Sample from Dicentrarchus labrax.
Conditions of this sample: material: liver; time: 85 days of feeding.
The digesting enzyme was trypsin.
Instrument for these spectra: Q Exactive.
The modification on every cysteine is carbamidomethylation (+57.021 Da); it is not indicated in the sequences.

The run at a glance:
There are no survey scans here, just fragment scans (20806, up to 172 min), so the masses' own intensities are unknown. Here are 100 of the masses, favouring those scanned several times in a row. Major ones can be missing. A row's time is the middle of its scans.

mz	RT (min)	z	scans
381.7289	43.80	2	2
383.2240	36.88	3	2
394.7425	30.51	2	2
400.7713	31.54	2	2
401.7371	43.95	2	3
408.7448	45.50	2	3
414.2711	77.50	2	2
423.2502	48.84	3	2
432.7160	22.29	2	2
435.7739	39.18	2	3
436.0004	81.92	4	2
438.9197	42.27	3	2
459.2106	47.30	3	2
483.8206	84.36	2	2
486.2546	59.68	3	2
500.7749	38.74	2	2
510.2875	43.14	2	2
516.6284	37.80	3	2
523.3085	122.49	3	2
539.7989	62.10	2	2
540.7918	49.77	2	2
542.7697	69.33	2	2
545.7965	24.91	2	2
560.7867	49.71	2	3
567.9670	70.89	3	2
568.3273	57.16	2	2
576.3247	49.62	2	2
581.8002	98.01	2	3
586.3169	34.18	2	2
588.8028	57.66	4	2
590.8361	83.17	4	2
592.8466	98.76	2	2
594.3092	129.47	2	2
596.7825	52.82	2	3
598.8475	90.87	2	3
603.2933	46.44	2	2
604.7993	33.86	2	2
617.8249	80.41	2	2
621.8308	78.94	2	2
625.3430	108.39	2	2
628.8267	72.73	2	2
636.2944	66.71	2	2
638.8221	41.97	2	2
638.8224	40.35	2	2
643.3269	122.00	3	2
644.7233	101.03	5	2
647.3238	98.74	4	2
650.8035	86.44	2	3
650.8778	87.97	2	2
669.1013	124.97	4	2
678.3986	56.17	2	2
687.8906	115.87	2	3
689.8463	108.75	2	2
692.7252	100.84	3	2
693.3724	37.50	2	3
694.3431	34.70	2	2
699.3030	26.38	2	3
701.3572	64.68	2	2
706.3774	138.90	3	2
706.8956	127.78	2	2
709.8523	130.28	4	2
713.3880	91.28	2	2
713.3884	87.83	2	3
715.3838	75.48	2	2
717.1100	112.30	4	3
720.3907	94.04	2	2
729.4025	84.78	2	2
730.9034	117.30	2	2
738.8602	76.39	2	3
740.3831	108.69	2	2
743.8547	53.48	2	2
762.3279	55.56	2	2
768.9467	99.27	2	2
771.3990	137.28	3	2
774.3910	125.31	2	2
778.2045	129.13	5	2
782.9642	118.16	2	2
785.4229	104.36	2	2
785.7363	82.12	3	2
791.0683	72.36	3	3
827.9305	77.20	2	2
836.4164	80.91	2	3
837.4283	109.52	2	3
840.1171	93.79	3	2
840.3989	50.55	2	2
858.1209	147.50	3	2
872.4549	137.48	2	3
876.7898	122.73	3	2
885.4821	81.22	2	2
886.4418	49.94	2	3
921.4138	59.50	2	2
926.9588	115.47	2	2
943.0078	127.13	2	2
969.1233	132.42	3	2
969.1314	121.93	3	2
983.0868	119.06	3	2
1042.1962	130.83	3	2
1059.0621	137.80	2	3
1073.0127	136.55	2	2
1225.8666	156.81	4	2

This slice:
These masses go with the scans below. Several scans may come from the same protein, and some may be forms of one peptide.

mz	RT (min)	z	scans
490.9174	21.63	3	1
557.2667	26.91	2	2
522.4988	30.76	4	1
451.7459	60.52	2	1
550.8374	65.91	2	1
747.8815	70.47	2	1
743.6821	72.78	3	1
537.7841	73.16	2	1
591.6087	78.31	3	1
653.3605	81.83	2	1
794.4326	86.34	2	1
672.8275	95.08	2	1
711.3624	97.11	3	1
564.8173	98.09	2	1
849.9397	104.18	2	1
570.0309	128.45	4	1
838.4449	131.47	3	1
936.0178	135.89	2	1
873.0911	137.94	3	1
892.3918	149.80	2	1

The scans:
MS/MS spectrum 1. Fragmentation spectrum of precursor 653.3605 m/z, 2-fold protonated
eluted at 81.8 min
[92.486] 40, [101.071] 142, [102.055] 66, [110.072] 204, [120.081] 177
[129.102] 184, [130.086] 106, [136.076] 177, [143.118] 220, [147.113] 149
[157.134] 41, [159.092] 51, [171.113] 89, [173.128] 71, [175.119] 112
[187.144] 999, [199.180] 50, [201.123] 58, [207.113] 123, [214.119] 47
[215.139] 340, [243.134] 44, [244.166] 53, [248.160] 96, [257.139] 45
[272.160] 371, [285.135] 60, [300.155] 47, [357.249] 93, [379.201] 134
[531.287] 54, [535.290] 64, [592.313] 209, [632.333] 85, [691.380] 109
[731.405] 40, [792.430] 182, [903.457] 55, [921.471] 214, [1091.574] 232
Proposed sequence: unassigned

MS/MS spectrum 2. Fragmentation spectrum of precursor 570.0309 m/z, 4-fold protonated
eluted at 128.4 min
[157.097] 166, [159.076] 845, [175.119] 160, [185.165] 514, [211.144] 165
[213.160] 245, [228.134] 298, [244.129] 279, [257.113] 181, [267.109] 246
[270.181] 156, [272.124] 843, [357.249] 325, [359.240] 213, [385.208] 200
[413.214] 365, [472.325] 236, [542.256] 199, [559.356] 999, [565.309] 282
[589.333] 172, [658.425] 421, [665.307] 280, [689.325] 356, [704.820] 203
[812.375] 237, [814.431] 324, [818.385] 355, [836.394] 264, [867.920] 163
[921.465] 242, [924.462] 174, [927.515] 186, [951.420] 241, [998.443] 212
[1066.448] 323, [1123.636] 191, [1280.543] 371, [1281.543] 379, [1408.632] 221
Proposed sequence: SADGVLVAGVKDVDDFFEHEK
Est. probability: 99%
Alternative assignments: none
From: PX domain-containing protein (A0A8P4GFU0)
Peak labels: 159.08: b2 | 228.13: int VAG | 270.18: int GVL | 272.12: int DGV | 385.21: int DGVL | 413.21: y3 | 542.26: y4 | 689.33: y5 | 704.82: y11 2+ | 818.39: y14 2+ | 836.39: y6 | 867.92: y15 2+ | 924.46: y16 2+ | 951.42: y7 | 1066.45: y8 | 1280.54: y10 | 1281.54: y10 isotope | 1408.63: y11

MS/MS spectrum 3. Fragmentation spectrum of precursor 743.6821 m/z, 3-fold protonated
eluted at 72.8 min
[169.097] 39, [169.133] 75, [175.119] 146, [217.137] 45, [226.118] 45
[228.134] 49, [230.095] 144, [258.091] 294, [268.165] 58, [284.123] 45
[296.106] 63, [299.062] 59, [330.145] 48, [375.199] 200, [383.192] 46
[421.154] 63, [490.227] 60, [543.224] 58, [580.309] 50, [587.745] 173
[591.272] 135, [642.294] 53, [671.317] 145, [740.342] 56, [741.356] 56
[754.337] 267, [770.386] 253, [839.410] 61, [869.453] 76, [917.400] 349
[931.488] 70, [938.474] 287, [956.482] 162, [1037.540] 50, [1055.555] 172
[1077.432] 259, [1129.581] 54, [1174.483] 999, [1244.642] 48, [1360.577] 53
Proposed sequence: KPVADCVVSVPCYYTDAER
Est. probability: 99%
Alternative assignments: none
From: Heat shock protein 4b (hspa4b, A0A8C4DUU6)
Peak labels: 175.12: y1 | 230.10: int PC-CO | 258.09: int PC | 268.17: int PVA | 375.20: y3 | 383.19: int PVAD | 421.15: int PCY | 490.23: y4 | 543.22: int PVADC | 587.75: y9 2+ | 591.27: y5 | 642.29: int PVADCV | 671.32: b6 | 754.34: y6 | 770.39: b7 | 869.45: b8 | 917.40: y7 | 938.47: b9-H2O | 956.48: b9 | 1037.54: b10-H2O | 1055.56: b10 | 1077.43: y8 | 1174.48: y9 | 1360.58: y11

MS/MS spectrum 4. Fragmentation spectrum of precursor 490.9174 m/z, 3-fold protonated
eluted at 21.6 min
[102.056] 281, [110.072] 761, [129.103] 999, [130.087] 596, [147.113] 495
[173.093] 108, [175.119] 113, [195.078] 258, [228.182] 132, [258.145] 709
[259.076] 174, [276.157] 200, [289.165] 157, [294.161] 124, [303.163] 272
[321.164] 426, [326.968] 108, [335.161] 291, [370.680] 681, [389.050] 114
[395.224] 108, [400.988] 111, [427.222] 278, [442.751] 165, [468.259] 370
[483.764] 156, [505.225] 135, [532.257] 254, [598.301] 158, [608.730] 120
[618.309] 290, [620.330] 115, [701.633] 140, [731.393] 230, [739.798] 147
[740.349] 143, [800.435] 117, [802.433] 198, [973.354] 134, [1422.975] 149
Proposed sequence: RVM[Oxidation]EHALLNDEK
Est. probability: 99%
Alternative assignments: none
From: a variant or close relative of LLGL scribble cell polarity complex component 2 (llgl2, A0A8C4EP46)
Peak labels: 102.06: immonium E | 110.07: immonium H | 129.10: y1-H2O | 130.09: y1-NH3 | 147.11: y1 | 228.18: a2 | 258.15: y2-H2O | 276.16: y2 | 335.16: b5 2+ | 370.68: b6 2+ | 427.22: b7 2+ | 468.26: b4-CH4SO | 483.76: b8 2+ | 505.23: y4 | 532.26: b4 | 598.30: b10 2+ | 618.31: y5 | 731.39: y6 | 740.35: b6 | 802.43: y7

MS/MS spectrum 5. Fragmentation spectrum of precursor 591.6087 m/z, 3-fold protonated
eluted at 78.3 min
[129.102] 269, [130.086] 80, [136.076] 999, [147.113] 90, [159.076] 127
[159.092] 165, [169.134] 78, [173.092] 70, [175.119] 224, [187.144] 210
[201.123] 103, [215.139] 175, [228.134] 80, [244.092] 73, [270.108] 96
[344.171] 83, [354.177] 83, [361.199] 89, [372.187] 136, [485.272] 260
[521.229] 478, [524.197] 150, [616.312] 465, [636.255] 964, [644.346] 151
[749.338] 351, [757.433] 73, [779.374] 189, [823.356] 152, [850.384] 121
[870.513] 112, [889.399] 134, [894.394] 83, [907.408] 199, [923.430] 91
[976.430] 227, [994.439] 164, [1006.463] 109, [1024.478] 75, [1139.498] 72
Proposed sequence: KGADIMYSGTIDCWR
Est. probability: 99%
Alternative assignments: none
From: ADP/ATP translocase (si:dkey-251i10.1, A0A8P4FVG4)
Peak labels: 136.08: immonium Y | 159.08: int GT | 159.09: immonium W | 175.12: y1 | 187.14: int TI-CO | 215.14: int TI | 244.09: int GAD | 344.17: y2-NH3 | 354.18: b4-H2O | 361.20: y2 | 372.19: b4 | 485.27: b5 | 521.23: y3 | 616.31: b6 | 636.26: y4 | 749.34: y5 | 779.37: b7 | 850.38: y6 | 889.40: y7-H2O | 907.41: y7 | 923.43: b9 | 976.43: y8-H2O | 994.44: y8 | 1006.46: b10-H2O | 1024.48: b10 | 1139.50: y9-H2O

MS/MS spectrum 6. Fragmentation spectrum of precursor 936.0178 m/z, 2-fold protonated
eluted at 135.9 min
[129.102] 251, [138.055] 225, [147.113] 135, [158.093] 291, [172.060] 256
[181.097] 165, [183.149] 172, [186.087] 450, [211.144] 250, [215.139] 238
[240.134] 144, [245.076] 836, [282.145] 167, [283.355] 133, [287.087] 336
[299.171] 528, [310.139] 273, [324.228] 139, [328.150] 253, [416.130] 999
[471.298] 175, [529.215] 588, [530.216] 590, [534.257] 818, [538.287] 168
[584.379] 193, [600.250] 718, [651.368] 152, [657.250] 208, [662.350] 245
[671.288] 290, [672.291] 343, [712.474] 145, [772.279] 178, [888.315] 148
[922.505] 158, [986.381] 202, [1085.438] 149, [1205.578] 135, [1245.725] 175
Proposed sequence: NAIPTEPILFLKPPSAY
Est. probability: 90%
Alternative assignments: none
From: Oxaloacetate tautomerase FAHD1, mitochondrial (fahd1, A0A8P4G4N3)
Peak labels: 158.09: a2 | 186.09: b2 | 282.15: b3-NH3 | 299.17: b3 | 310.14: int PTE-H2O | 324.23: int PIL | 328.15: int PTE | 471.30: int PILF | 534.26: y5 | 538.29: int PTEPI | 584.38: int PILFL | 651.37: int PTEPIL | 662.35: y6 | 712.47: int PILFLK | 922.51: y8 | 1245.73: y11

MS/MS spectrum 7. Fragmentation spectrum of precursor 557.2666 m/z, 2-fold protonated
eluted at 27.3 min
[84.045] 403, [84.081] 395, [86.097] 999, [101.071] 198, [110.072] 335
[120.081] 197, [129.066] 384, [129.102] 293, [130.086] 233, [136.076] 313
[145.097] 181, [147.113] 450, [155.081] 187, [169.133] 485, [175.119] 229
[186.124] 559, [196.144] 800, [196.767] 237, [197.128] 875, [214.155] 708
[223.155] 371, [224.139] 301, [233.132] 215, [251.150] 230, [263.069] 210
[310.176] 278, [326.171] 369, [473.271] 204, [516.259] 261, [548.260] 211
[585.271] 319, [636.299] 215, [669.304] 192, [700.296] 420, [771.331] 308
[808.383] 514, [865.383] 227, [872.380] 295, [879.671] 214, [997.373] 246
Proposed sequence: QITADM[Oxidation]QYK
Est. probability: 99%
Alternative assignments: none
From: ADP/ATP translocase (si:dkey-251i10.1, A0A8P4FVG4)
Peak labels: 84.05: immonium Q-NH3 | 84.08: immonium K-NH3 | 86.10: immonium L/I | 101.07: a1 | 129.10: y1-H2O | 130.09: y1-NH3 | 136.08: immonium Y | 147.11: y1 | 214.16: a2 | 224.14: b2-H2O | 310.18: y2 | 326.17: b3-NH3 | 548.26: prec-H2O 2+ | 585.27: y4 | 636.30: y5-CH4SO | 700.30: y5 | 771.33: y6 | 808.38: y7-CH4SO | 872.38: y7

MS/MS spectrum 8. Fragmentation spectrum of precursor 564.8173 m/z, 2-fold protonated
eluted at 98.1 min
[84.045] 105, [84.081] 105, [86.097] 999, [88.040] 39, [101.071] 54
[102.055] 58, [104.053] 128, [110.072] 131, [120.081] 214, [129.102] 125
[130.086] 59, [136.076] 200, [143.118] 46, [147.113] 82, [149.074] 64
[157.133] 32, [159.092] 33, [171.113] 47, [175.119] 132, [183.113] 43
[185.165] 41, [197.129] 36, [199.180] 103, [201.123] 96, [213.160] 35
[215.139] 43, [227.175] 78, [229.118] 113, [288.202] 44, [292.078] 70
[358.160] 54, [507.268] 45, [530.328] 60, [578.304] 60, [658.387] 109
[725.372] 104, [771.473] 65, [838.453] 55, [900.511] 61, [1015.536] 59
Proposed sequence: IDELQEILR
Est. probability: 99%
Alternative assignments: none
From: Hook microtubule tethering protein 2 (HOOK2, A0A8C4II99)
Peak labels: 84.05: immonium E-H2O | 86.10: immonium L/I | 88.04: immonium D | 101.07: immonium Q | 102.06: immonium E | 175.12: y1 | 199.18: int IL-CO | 201.12: a2 | 227.18: int IL | 229.12: b2 | 288.20: y2 | 358.16: b3 | 530.33: y4 | 658.39: y5 | 771.47: y6 | 900.51: y7 | 1015.54: y8
Apparently also in the isolation window: MCLFAGFQR (2+), giving 292.08: b2 | 507.27: y4 | 578.30: y5 | 725.37: y6 | 838.45: y7

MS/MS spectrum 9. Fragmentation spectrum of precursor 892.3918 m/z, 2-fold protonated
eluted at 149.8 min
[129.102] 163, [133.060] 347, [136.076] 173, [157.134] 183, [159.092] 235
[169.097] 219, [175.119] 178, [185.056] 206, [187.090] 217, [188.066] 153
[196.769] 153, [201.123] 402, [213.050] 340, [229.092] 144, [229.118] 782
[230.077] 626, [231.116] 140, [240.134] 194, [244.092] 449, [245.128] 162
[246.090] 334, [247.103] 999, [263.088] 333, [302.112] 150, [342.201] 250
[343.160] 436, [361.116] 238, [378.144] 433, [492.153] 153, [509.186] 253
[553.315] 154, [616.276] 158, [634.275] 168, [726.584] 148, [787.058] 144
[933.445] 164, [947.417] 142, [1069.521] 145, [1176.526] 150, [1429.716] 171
Proposed sequence: VSAFNDWIDQVMMNN
Est. probability: 99%
Alternative assignments: none
From: Elastase 3 like (ela3l, A0A8C4ECL2)
Peak labels: 133.06: y1 | 159.09: immonium W | 169.10: b2-H2O | 201.12: int ID-CO | 229.09: y2-H2O | 229.12: int ID | 230.08: y2-NH3 | 231.12: int VM | 240.13: b3-H2O | 244.09: int DQ | 246.09: int MN | 247.10: y2 | 263.09: int MM | 302.11: int DW | 343.16: int DQV | 361.12: y3-NH3 | 378.14: y3 | 492.15: y4-NH3 | 509.19: y4 | 616.28: b6-H2O | 933.45: b8 | 1176.53: b10

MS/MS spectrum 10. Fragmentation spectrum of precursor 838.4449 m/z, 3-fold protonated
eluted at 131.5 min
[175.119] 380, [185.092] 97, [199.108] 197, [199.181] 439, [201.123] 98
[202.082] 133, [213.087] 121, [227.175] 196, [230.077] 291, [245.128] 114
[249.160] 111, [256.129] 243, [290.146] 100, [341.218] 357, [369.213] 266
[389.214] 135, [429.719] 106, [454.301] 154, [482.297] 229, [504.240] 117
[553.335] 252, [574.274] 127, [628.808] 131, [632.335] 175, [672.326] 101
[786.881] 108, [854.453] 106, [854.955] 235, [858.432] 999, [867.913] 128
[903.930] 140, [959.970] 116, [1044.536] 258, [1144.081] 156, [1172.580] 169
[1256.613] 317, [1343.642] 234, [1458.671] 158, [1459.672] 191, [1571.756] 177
Proposed sequence: ILPTGLLAYLDSPDSVPEKDVDR
Est. probability: 99%
Alternative assignments: none
From: J domain-containing protein (LOC127369371, A0A8P4K5E8)
Peak labels: 175.12: y1 | 185.09: int SP | 199.11: int PT | 199.18: a2 | 213.09: int PD | 227.18: b2 | 256.13: int PTG | 290.15: y2 | 369.21: int LPTG | 389.21: y3 | 429.72: y7 2+ | 454.30: a5 | 482.30: b5 | 504.24: y4 | 553.34: int PTGLLA | 628.81: y11 2+ | 632.34: y5 | 672.33: y12 2+ | 858.43: y7 | 867.91: y15 2+ | 959.97: y17 2+ | 1044.54: y9 | 1144.08: y21 2+ | 1256.61: y11 | 1343.64: y12 | 1458.67: y13 | 1459.67: y13 isotope | 1571.76: y14

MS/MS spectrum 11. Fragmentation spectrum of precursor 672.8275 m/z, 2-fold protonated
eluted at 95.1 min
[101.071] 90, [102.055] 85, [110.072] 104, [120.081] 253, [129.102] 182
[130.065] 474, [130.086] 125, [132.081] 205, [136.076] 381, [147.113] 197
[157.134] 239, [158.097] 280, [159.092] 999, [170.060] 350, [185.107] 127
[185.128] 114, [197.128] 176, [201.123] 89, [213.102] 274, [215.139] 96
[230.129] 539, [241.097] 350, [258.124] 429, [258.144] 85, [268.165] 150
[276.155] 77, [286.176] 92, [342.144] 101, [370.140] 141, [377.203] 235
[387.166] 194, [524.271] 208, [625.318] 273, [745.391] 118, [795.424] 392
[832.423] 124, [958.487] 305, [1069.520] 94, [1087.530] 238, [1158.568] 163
Proposed sequence: WAEYGLTFTEK
Est. probability: 99%
Alternative assignments: none
From: Non-selective voltage-gated ion channel VDAC2 (A0A8P4KNI7)
Peak labels: 102.06: immonium E | 120.08: immonium F | 129.10: y1-H2O | 130.09: y1-NH3 | 136.08: immonium Y | 147.11: y1 | 159.09: immonium W | 197.13: int LT-H2O | 215.14: int LT | 230.13: a2 | 258.12: b2 | 258.14: y2-H2O | 276.16: y2 | 377.20: y3 | 387.17: b3 | 524.27: y4 | 625.32: y5 | 795.42: y7 | 958.49: y8 | 1087.53: y9 | 1158.57: y10

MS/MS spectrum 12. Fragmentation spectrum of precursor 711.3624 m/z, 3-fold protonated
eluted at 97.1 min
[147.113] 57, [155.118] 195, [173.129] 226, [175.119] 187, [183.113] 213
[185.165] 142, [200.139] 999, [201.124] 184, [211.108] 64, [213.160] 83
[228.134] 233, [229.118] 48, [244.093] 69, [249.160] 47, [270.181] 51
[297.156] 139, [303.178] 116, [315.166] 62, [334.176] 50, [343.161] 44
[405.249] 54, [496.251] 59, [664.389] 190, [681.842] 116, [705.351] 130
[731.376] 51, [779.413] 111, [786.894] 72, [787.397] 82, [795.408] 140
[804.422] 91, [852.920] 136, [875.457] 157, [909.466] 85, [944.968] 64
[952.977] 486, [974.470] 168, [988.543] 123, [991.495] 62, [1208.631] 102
Proposed sequence: NISLDQVANSVPDDYIGRR
Est. probability: 99%
Alternative assignments: none
From: LLGL scribble cell polarity complex component 2 (llgl2, A0A8C4EP46)
Peak labels: 173.13: int IS-CO | 175.12: y1 | 183.11: int IS-H2O | 200.14: a2 | 201.12: int IS | 211.11: b2-NH3 | 228.13: b2 | 229.12: int LD | 244.09: int DQ | 297.16: b3-H2O | 315.17: b3 | 334.18: int YIG | 343.16: int DQV | 496.25: y8 2+ | 664.39: y5 | 681.84: y12 2+ | 731.38: y13 2+ | 779.41: y6 | 786.89: y14-NH3 2+ | 787.40: y14-NH3 2+ isotope | 795.41: y14 2+ | 852.92: y15 2+ | 909.47: y16 2+ | 952.98: y17 2+ | 974.47: y8-NH3 | 991.50: y8

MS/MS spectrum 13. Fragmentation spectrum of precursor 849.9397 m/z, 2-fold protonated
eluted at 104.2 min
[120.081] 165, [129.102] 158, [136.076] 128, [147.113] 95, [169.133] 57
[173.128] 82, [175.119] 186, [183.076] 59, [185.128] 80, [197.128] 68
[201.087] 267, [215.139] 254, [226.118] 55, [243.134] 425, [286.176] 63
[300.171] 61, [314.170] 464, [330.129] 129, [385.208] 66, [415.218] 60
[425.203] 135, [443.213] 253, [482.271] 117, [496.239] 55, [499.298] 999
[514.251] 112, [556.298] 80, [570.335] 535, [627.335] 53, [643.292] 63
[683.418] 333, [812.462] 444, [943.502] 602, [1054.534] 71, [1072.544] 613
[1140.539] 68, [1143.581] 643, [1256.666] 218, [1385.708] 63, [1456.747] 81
Proposed sequence: LEAELAEMELAPVQR
Est. probability: 99%
Alternative assignments: none
From: LLGL scribble cell polarity complex component 2 (llgl2, A0A8C4EP46)
Peak labels: 169.13: int PV-CO | 175.12: y1 | 183.08: int EA-H2O | 185.13: int LA | 197.13: int PV | 201.09: int EA | 215.14: a2 | 243.13: b2 | 286.18: a3 | 314.17: b3 | 330.13: int EAE | 385.21: int AELA | 415.22: a4 | 425.20: b4-H2O | 443.21: b4 | 482.27: y4-NH3 | 499.30: y4 | 556.30: b5 | 570.34: y5 | 627.34: b6 | 683.42: y6 | 812.46: y7 | 943.50: y8 | 1054.53: y9-H2O | 1072.54: y9 | 1143.58: y10 | 1256.67: y11 | 1385.71: y12 | 1456.75: y13

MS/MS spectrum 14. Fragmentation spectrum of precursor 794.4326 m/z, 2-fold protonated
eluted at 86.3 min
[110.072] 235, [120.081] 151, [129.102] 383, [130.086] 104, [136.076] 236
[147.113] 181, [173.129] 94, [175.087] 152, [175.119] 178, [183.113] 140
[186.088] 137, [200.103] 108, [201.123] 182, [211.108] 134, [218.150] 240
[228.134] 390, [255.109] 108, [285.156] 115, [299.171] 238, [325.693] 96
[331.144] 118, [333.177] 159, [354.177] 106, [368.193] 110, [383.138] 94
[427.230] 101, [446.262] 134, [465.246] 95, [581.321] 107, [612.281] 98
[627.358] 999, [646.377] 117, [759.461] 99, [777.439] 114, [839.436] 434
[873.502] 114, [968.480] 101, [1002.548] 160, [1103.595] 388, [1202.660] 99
Proposed sequence: INGTVTENLSLIDAK
Est. probability: 99%
Alternative assignments: none
From: Zona occludens protein 1 (tjp1a, A0A8C4HU27)
Peak labels: 129.10: y1-H2O | 130.09: y1-NH3 | 147.11: y1 | 201.12: y2-NH3 | 211.11: b2-NH3 | 218.15: y2 | 228.13: b2 | 285.16: b3 | 333.18: y3 | 368.19: b4-H2O | 446.26: y4 | 646.38: y6 | 759.46: y7 | 873.50: y8 | 1002.55: y9 | 1103.60: y10 | 1202.66: y11

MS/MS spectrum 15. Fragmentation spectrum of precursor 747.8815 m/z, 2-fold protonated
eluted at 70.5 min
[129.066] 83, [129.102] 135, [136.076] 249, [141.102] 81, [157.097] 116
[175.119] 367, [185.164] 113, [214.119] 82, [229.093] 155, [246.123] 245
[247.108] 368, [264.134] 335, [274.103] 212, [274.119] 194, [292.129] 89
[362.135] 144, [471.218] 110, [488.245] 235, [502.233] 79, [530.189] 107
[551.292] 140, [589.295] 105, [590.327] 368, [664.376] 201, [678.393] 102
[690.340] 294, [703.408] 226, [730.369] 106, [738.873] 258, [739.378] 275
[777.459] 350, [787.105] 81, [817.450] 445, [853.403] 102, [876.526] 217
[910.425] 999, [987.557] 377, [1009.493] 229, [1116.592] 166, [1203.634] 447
Proposed sequence: QYSEGLNLSNTIR
Est. probability: 99%
Alternative assignments: none
From: RNA helicase (ifih1, A0A8C4HNZ0)
Peak labels: 136.08: immonium Y | 175.12: y1 | 264.13: a2 | 274.10: int SEG | 274.12: b2-H2O | 292.13: b2 | 362.14: b3-NH3 | 590.33: y5 | 703.41: y6 | 738.87: prec-H2O 2+ | 739.38: prec-H2O 2+ isotope | 817.45: y7 | 987.56: y9 | 1116.59: y10 | 1203.63: y11
Apparently also in the isolation window: VGGSIHLIVNNQVGYTTPSER (3+), giving 157.10: b2 | 214.12: b3 | 488.25: y4 | 551.29: b6 | 589.30: y5 | 664.38: b7 | 690.34: y6 | 777.46: b8 | 853.40: y7 | 876.53: b9 | 910.43: y8 | 1009.49: y9

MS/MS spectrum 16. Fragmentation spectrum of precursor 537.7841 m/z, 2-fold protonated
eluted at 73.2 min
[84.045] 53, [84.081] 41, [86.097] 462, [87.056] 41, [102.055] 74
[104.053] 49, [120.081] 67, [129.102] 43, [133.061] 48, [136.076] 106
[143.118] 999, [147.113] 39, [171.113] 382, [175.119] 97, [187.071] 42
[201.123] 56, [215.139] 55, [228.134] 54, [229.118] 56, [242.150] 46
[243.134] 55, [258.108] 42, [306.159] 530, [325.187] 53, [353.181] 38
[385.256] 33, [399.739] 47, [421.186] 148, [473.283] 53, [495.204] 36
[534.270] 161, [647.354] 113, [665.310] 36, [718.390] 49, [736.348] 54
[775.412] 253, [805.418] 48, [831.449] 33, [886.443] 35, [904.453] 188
Proposed sequence: AVEGALLDMR
Est. probability: 99%
Alternative assignments: none
From: Carnitine O-acetyltransferase a (A0A8C4F0H7)
Peak labels: 84.05: immonium E-H2O | 86.10: immonium L/I | 102.06: immonium E | 104.05: immonium M | 143.12: a2 | 171.11: b2 | 175.12: y1 | 187.07: int EG | 201.12: int VE-CO | 229.12: int VE | 242.15: int GAL | 258.11: int EGA | 306.16: y2 | 421.19: y3 | 534.27: y4 | 647.35: y5 | 718.39: y6 | 775.41: y7 | 886.44: y8-H2O | 904.45: y8

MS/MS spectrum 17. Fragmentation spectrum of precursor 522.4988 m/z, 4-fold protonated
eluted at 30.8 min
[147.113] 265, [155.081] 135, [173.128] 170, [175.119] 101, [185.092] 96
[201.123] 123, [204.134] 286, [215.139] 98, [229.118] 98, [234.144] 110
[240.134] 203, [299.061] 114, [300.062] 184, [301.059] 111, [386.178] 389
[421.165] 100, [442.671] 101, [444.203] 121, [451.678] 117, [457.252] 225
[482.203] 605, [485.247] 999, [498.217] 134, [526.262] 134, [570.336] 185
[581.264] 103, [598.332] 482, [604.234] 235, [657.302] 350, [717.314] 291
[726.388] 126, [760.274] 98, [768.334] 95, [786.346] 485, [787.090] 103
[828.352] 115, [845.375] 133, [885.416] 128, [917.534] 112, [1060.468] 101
Proposed sequence: NRDVLQAETSQQLCCHK
Est. probability: 99%
Alternative assignments: none
From: PX domain-containing protein (A0A8P4GFU0)
Peak labels: 147.11: y1 | 386.18: b3 | 444.20: y3 | 457.25: a4 | 485.25: b4 | 570.34: a5 | 581.26: y9 2+ | 598.33: b5 | 604.23: y4 | 717.31: y5 | 726.39: b6 | 828.35: y6-NH3 | 845.38: y6 | 1060.47: y8

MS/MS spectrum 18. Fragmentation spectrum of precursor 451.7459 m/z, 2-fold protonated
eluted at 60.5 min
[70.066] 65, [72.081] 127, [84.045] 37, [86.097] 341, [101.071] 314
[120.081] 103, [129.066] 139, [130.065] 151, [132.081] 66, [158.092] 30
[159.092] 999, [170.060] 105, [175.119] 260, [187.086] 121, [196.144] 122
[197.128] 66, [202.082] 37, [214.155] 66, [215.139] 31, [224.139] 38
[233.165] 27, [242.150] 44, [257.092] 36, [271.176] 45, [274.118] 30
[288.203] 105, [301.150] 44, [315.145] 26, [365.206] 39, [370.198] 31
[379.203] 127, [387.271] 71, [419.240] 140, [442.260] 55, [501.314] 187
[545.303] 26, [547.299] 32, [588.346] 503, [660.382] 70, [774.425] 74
Proposed sequence: GAWSNVLR
Est. probability: 65%
Alternative assignments: GAWSNVIR (35%)
From: ADP/ATP translocase (si:dkey-251i10.1, A0A8P4FVG4)
Peak labels, assuming the first: 72.08: immonium V | 86.10: immonium L/I | 101.07: a2 | 129.07: b2 | 158.09: y1-NH3 | 159.09: immonium W | 175.12: y1 | 202.08: int SN | 271.18: y2-NH3 | 274.12: int WS | 288.20: y2 | 301.15: int SNV | 315.15: b3 | 379.20: y6-NH3 2+ | 387.27: y3 | 501.31: y4 | 588.35: y5 | 774.43: y6

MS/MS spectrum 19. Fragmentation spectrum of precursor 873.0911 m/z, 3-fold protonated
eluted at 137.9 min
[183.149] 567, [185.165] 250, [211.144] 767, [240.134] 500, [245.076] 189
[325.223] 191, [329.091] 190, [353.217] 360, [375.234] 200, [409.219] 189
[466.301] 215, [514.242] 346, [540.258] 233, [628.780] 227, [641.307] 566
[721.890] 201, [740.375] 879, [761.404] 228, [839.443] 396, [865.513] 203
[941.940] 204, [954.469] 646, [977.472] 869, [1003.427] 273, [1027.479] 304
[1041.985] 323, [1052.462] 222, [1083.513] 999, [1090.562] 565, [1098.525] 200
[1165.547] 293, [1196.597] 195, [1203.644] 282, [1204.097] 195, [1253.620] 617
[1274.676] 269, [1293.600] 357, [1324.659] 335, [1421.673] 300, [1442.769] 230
Proposed sequence: GVSAVQEHDELQAGIEDVVTMSFR
Est. probability: 99%
Alternative assignments: none
From: Oxaloacetate tautomerase FAHD1, mitochondrial (fahd1, A0A8P4G4N3)
Peak labels: 245.08: int DE | 409.22: y3 | 540.26: y4 | 641.31: y5 | 740.38: y6 | 839.44: y7 | 954.47: y8 | 1052.46: b10 | 1083.51: y9 | 1165.55: b11 | 1196.60: y10 | 1253.62: y11 | 1293.60: b12 | 1324.66: y12 | 1421.67: b14

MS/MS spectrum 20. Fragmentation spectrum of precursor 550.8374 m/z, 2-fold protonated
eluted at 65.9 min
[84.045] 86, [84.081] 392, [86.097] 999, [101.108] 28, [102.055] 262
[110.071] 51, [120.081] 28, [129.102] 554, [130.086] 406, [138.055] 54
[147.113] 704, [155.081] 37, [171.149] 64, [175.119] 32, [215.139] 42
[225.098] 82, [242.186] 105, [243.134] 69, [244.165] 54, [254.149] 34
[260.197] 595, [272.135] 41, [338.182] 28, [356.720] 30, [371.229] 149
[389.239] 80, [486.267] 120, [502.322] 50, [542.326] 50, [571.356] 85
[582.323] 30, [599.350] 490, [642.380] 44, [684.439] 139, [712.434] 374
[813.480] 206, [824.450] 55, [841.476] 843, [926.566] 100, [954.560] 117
Proposed sequence: unidentified

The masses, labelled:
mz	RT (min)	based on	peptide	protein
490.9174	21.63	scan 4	RVM[Oxidation]EHALLNDEK	a variant or close relative of llgl2
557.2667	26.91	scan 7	QITADM[Oxidation]QYK	si:dkey-251i10.1
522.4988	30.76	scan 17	NRDVLQAETSQQLCCHK	PX domain-containing protein (A0A8P4GFU0)
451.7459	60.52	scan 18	GAWSNVLR (I or L uncertain)	si:dkey-251i10.1
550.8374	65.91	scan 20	unassigned	-
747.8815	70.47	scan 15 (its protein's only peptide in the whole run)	QYSEGLNLSNTIR	ifih1 (rests on one peptide)
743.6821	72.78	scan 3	KPVADCVVSVPCYYTDAER	hspa4b
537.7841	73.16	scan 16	AVEGALLDMR	Carnitine O-acetyltransferase a (A0A8C4F0H7)
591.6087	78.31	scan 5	KGADIMYSGTIDCWR	si:dkey-251i10.1
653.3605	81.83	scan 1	unassigned	-
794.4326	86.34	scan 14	INGTVTENLSLIDAK	tjp1a
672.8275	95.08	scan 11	WAEYGLTFTEK	Non-selective voltage-gated ion channel VDAC2 (A0A8P4KNI7)
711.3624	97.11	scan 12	NISLDQVANSVPDDYIGRR	llgl2
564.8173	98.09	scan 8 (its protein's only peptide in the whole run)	IDELQEILR	HOOK2 (rests on one peptide)
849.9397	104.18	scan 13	LEAELAEMELAPVQR	llgl2
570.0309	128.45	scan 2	SADGVLVAGVKDVDDFFEHEK	PX domain-containing protein (A0A8P4GFU0)
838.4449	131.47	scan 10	ILPTGLLAYLDSPDSVPEKDVDR	J domain-containing protein (A0A8P4K5E8)
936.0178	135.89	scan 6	NAIPTEPILFLKPPSAY	fahd1
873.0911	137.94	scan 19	GVSAVQEHDELQAGIEDVVTMSFR	fahd1
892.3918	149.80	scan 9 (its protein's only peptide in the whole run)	VSAFNDWIDQVMMNN	ela3l (rests on one peptide)

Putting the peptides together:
- Scans 2 and 17: 2 peptides of PX domain-containing protein (A0A8P4GFU0). These scans cover residues 466-486 and 606-622 of its 678 residues.
- Scans 4, 12 and 13: 3 peptides of LLGL scribble cell polarity complex component 2 (llgl2, A0A8C4EP46) or of its close relatives.
- Scans 5, 7 and 18: 3 peptides of ADP/ATP translocase (si:dkey-251i10.1, A0A8P4FVG4). These scans cover residues 46-54, 247-261 and 275-282 of its 300 residues.
- Scans 6 and 19: 2 peptides of Oxaloacetate tautomerase FAHD1, mitochondrial (fahd1, A0A8P4G4N3). These scans cover residues 32-48 and 191-214 of its 220 residues.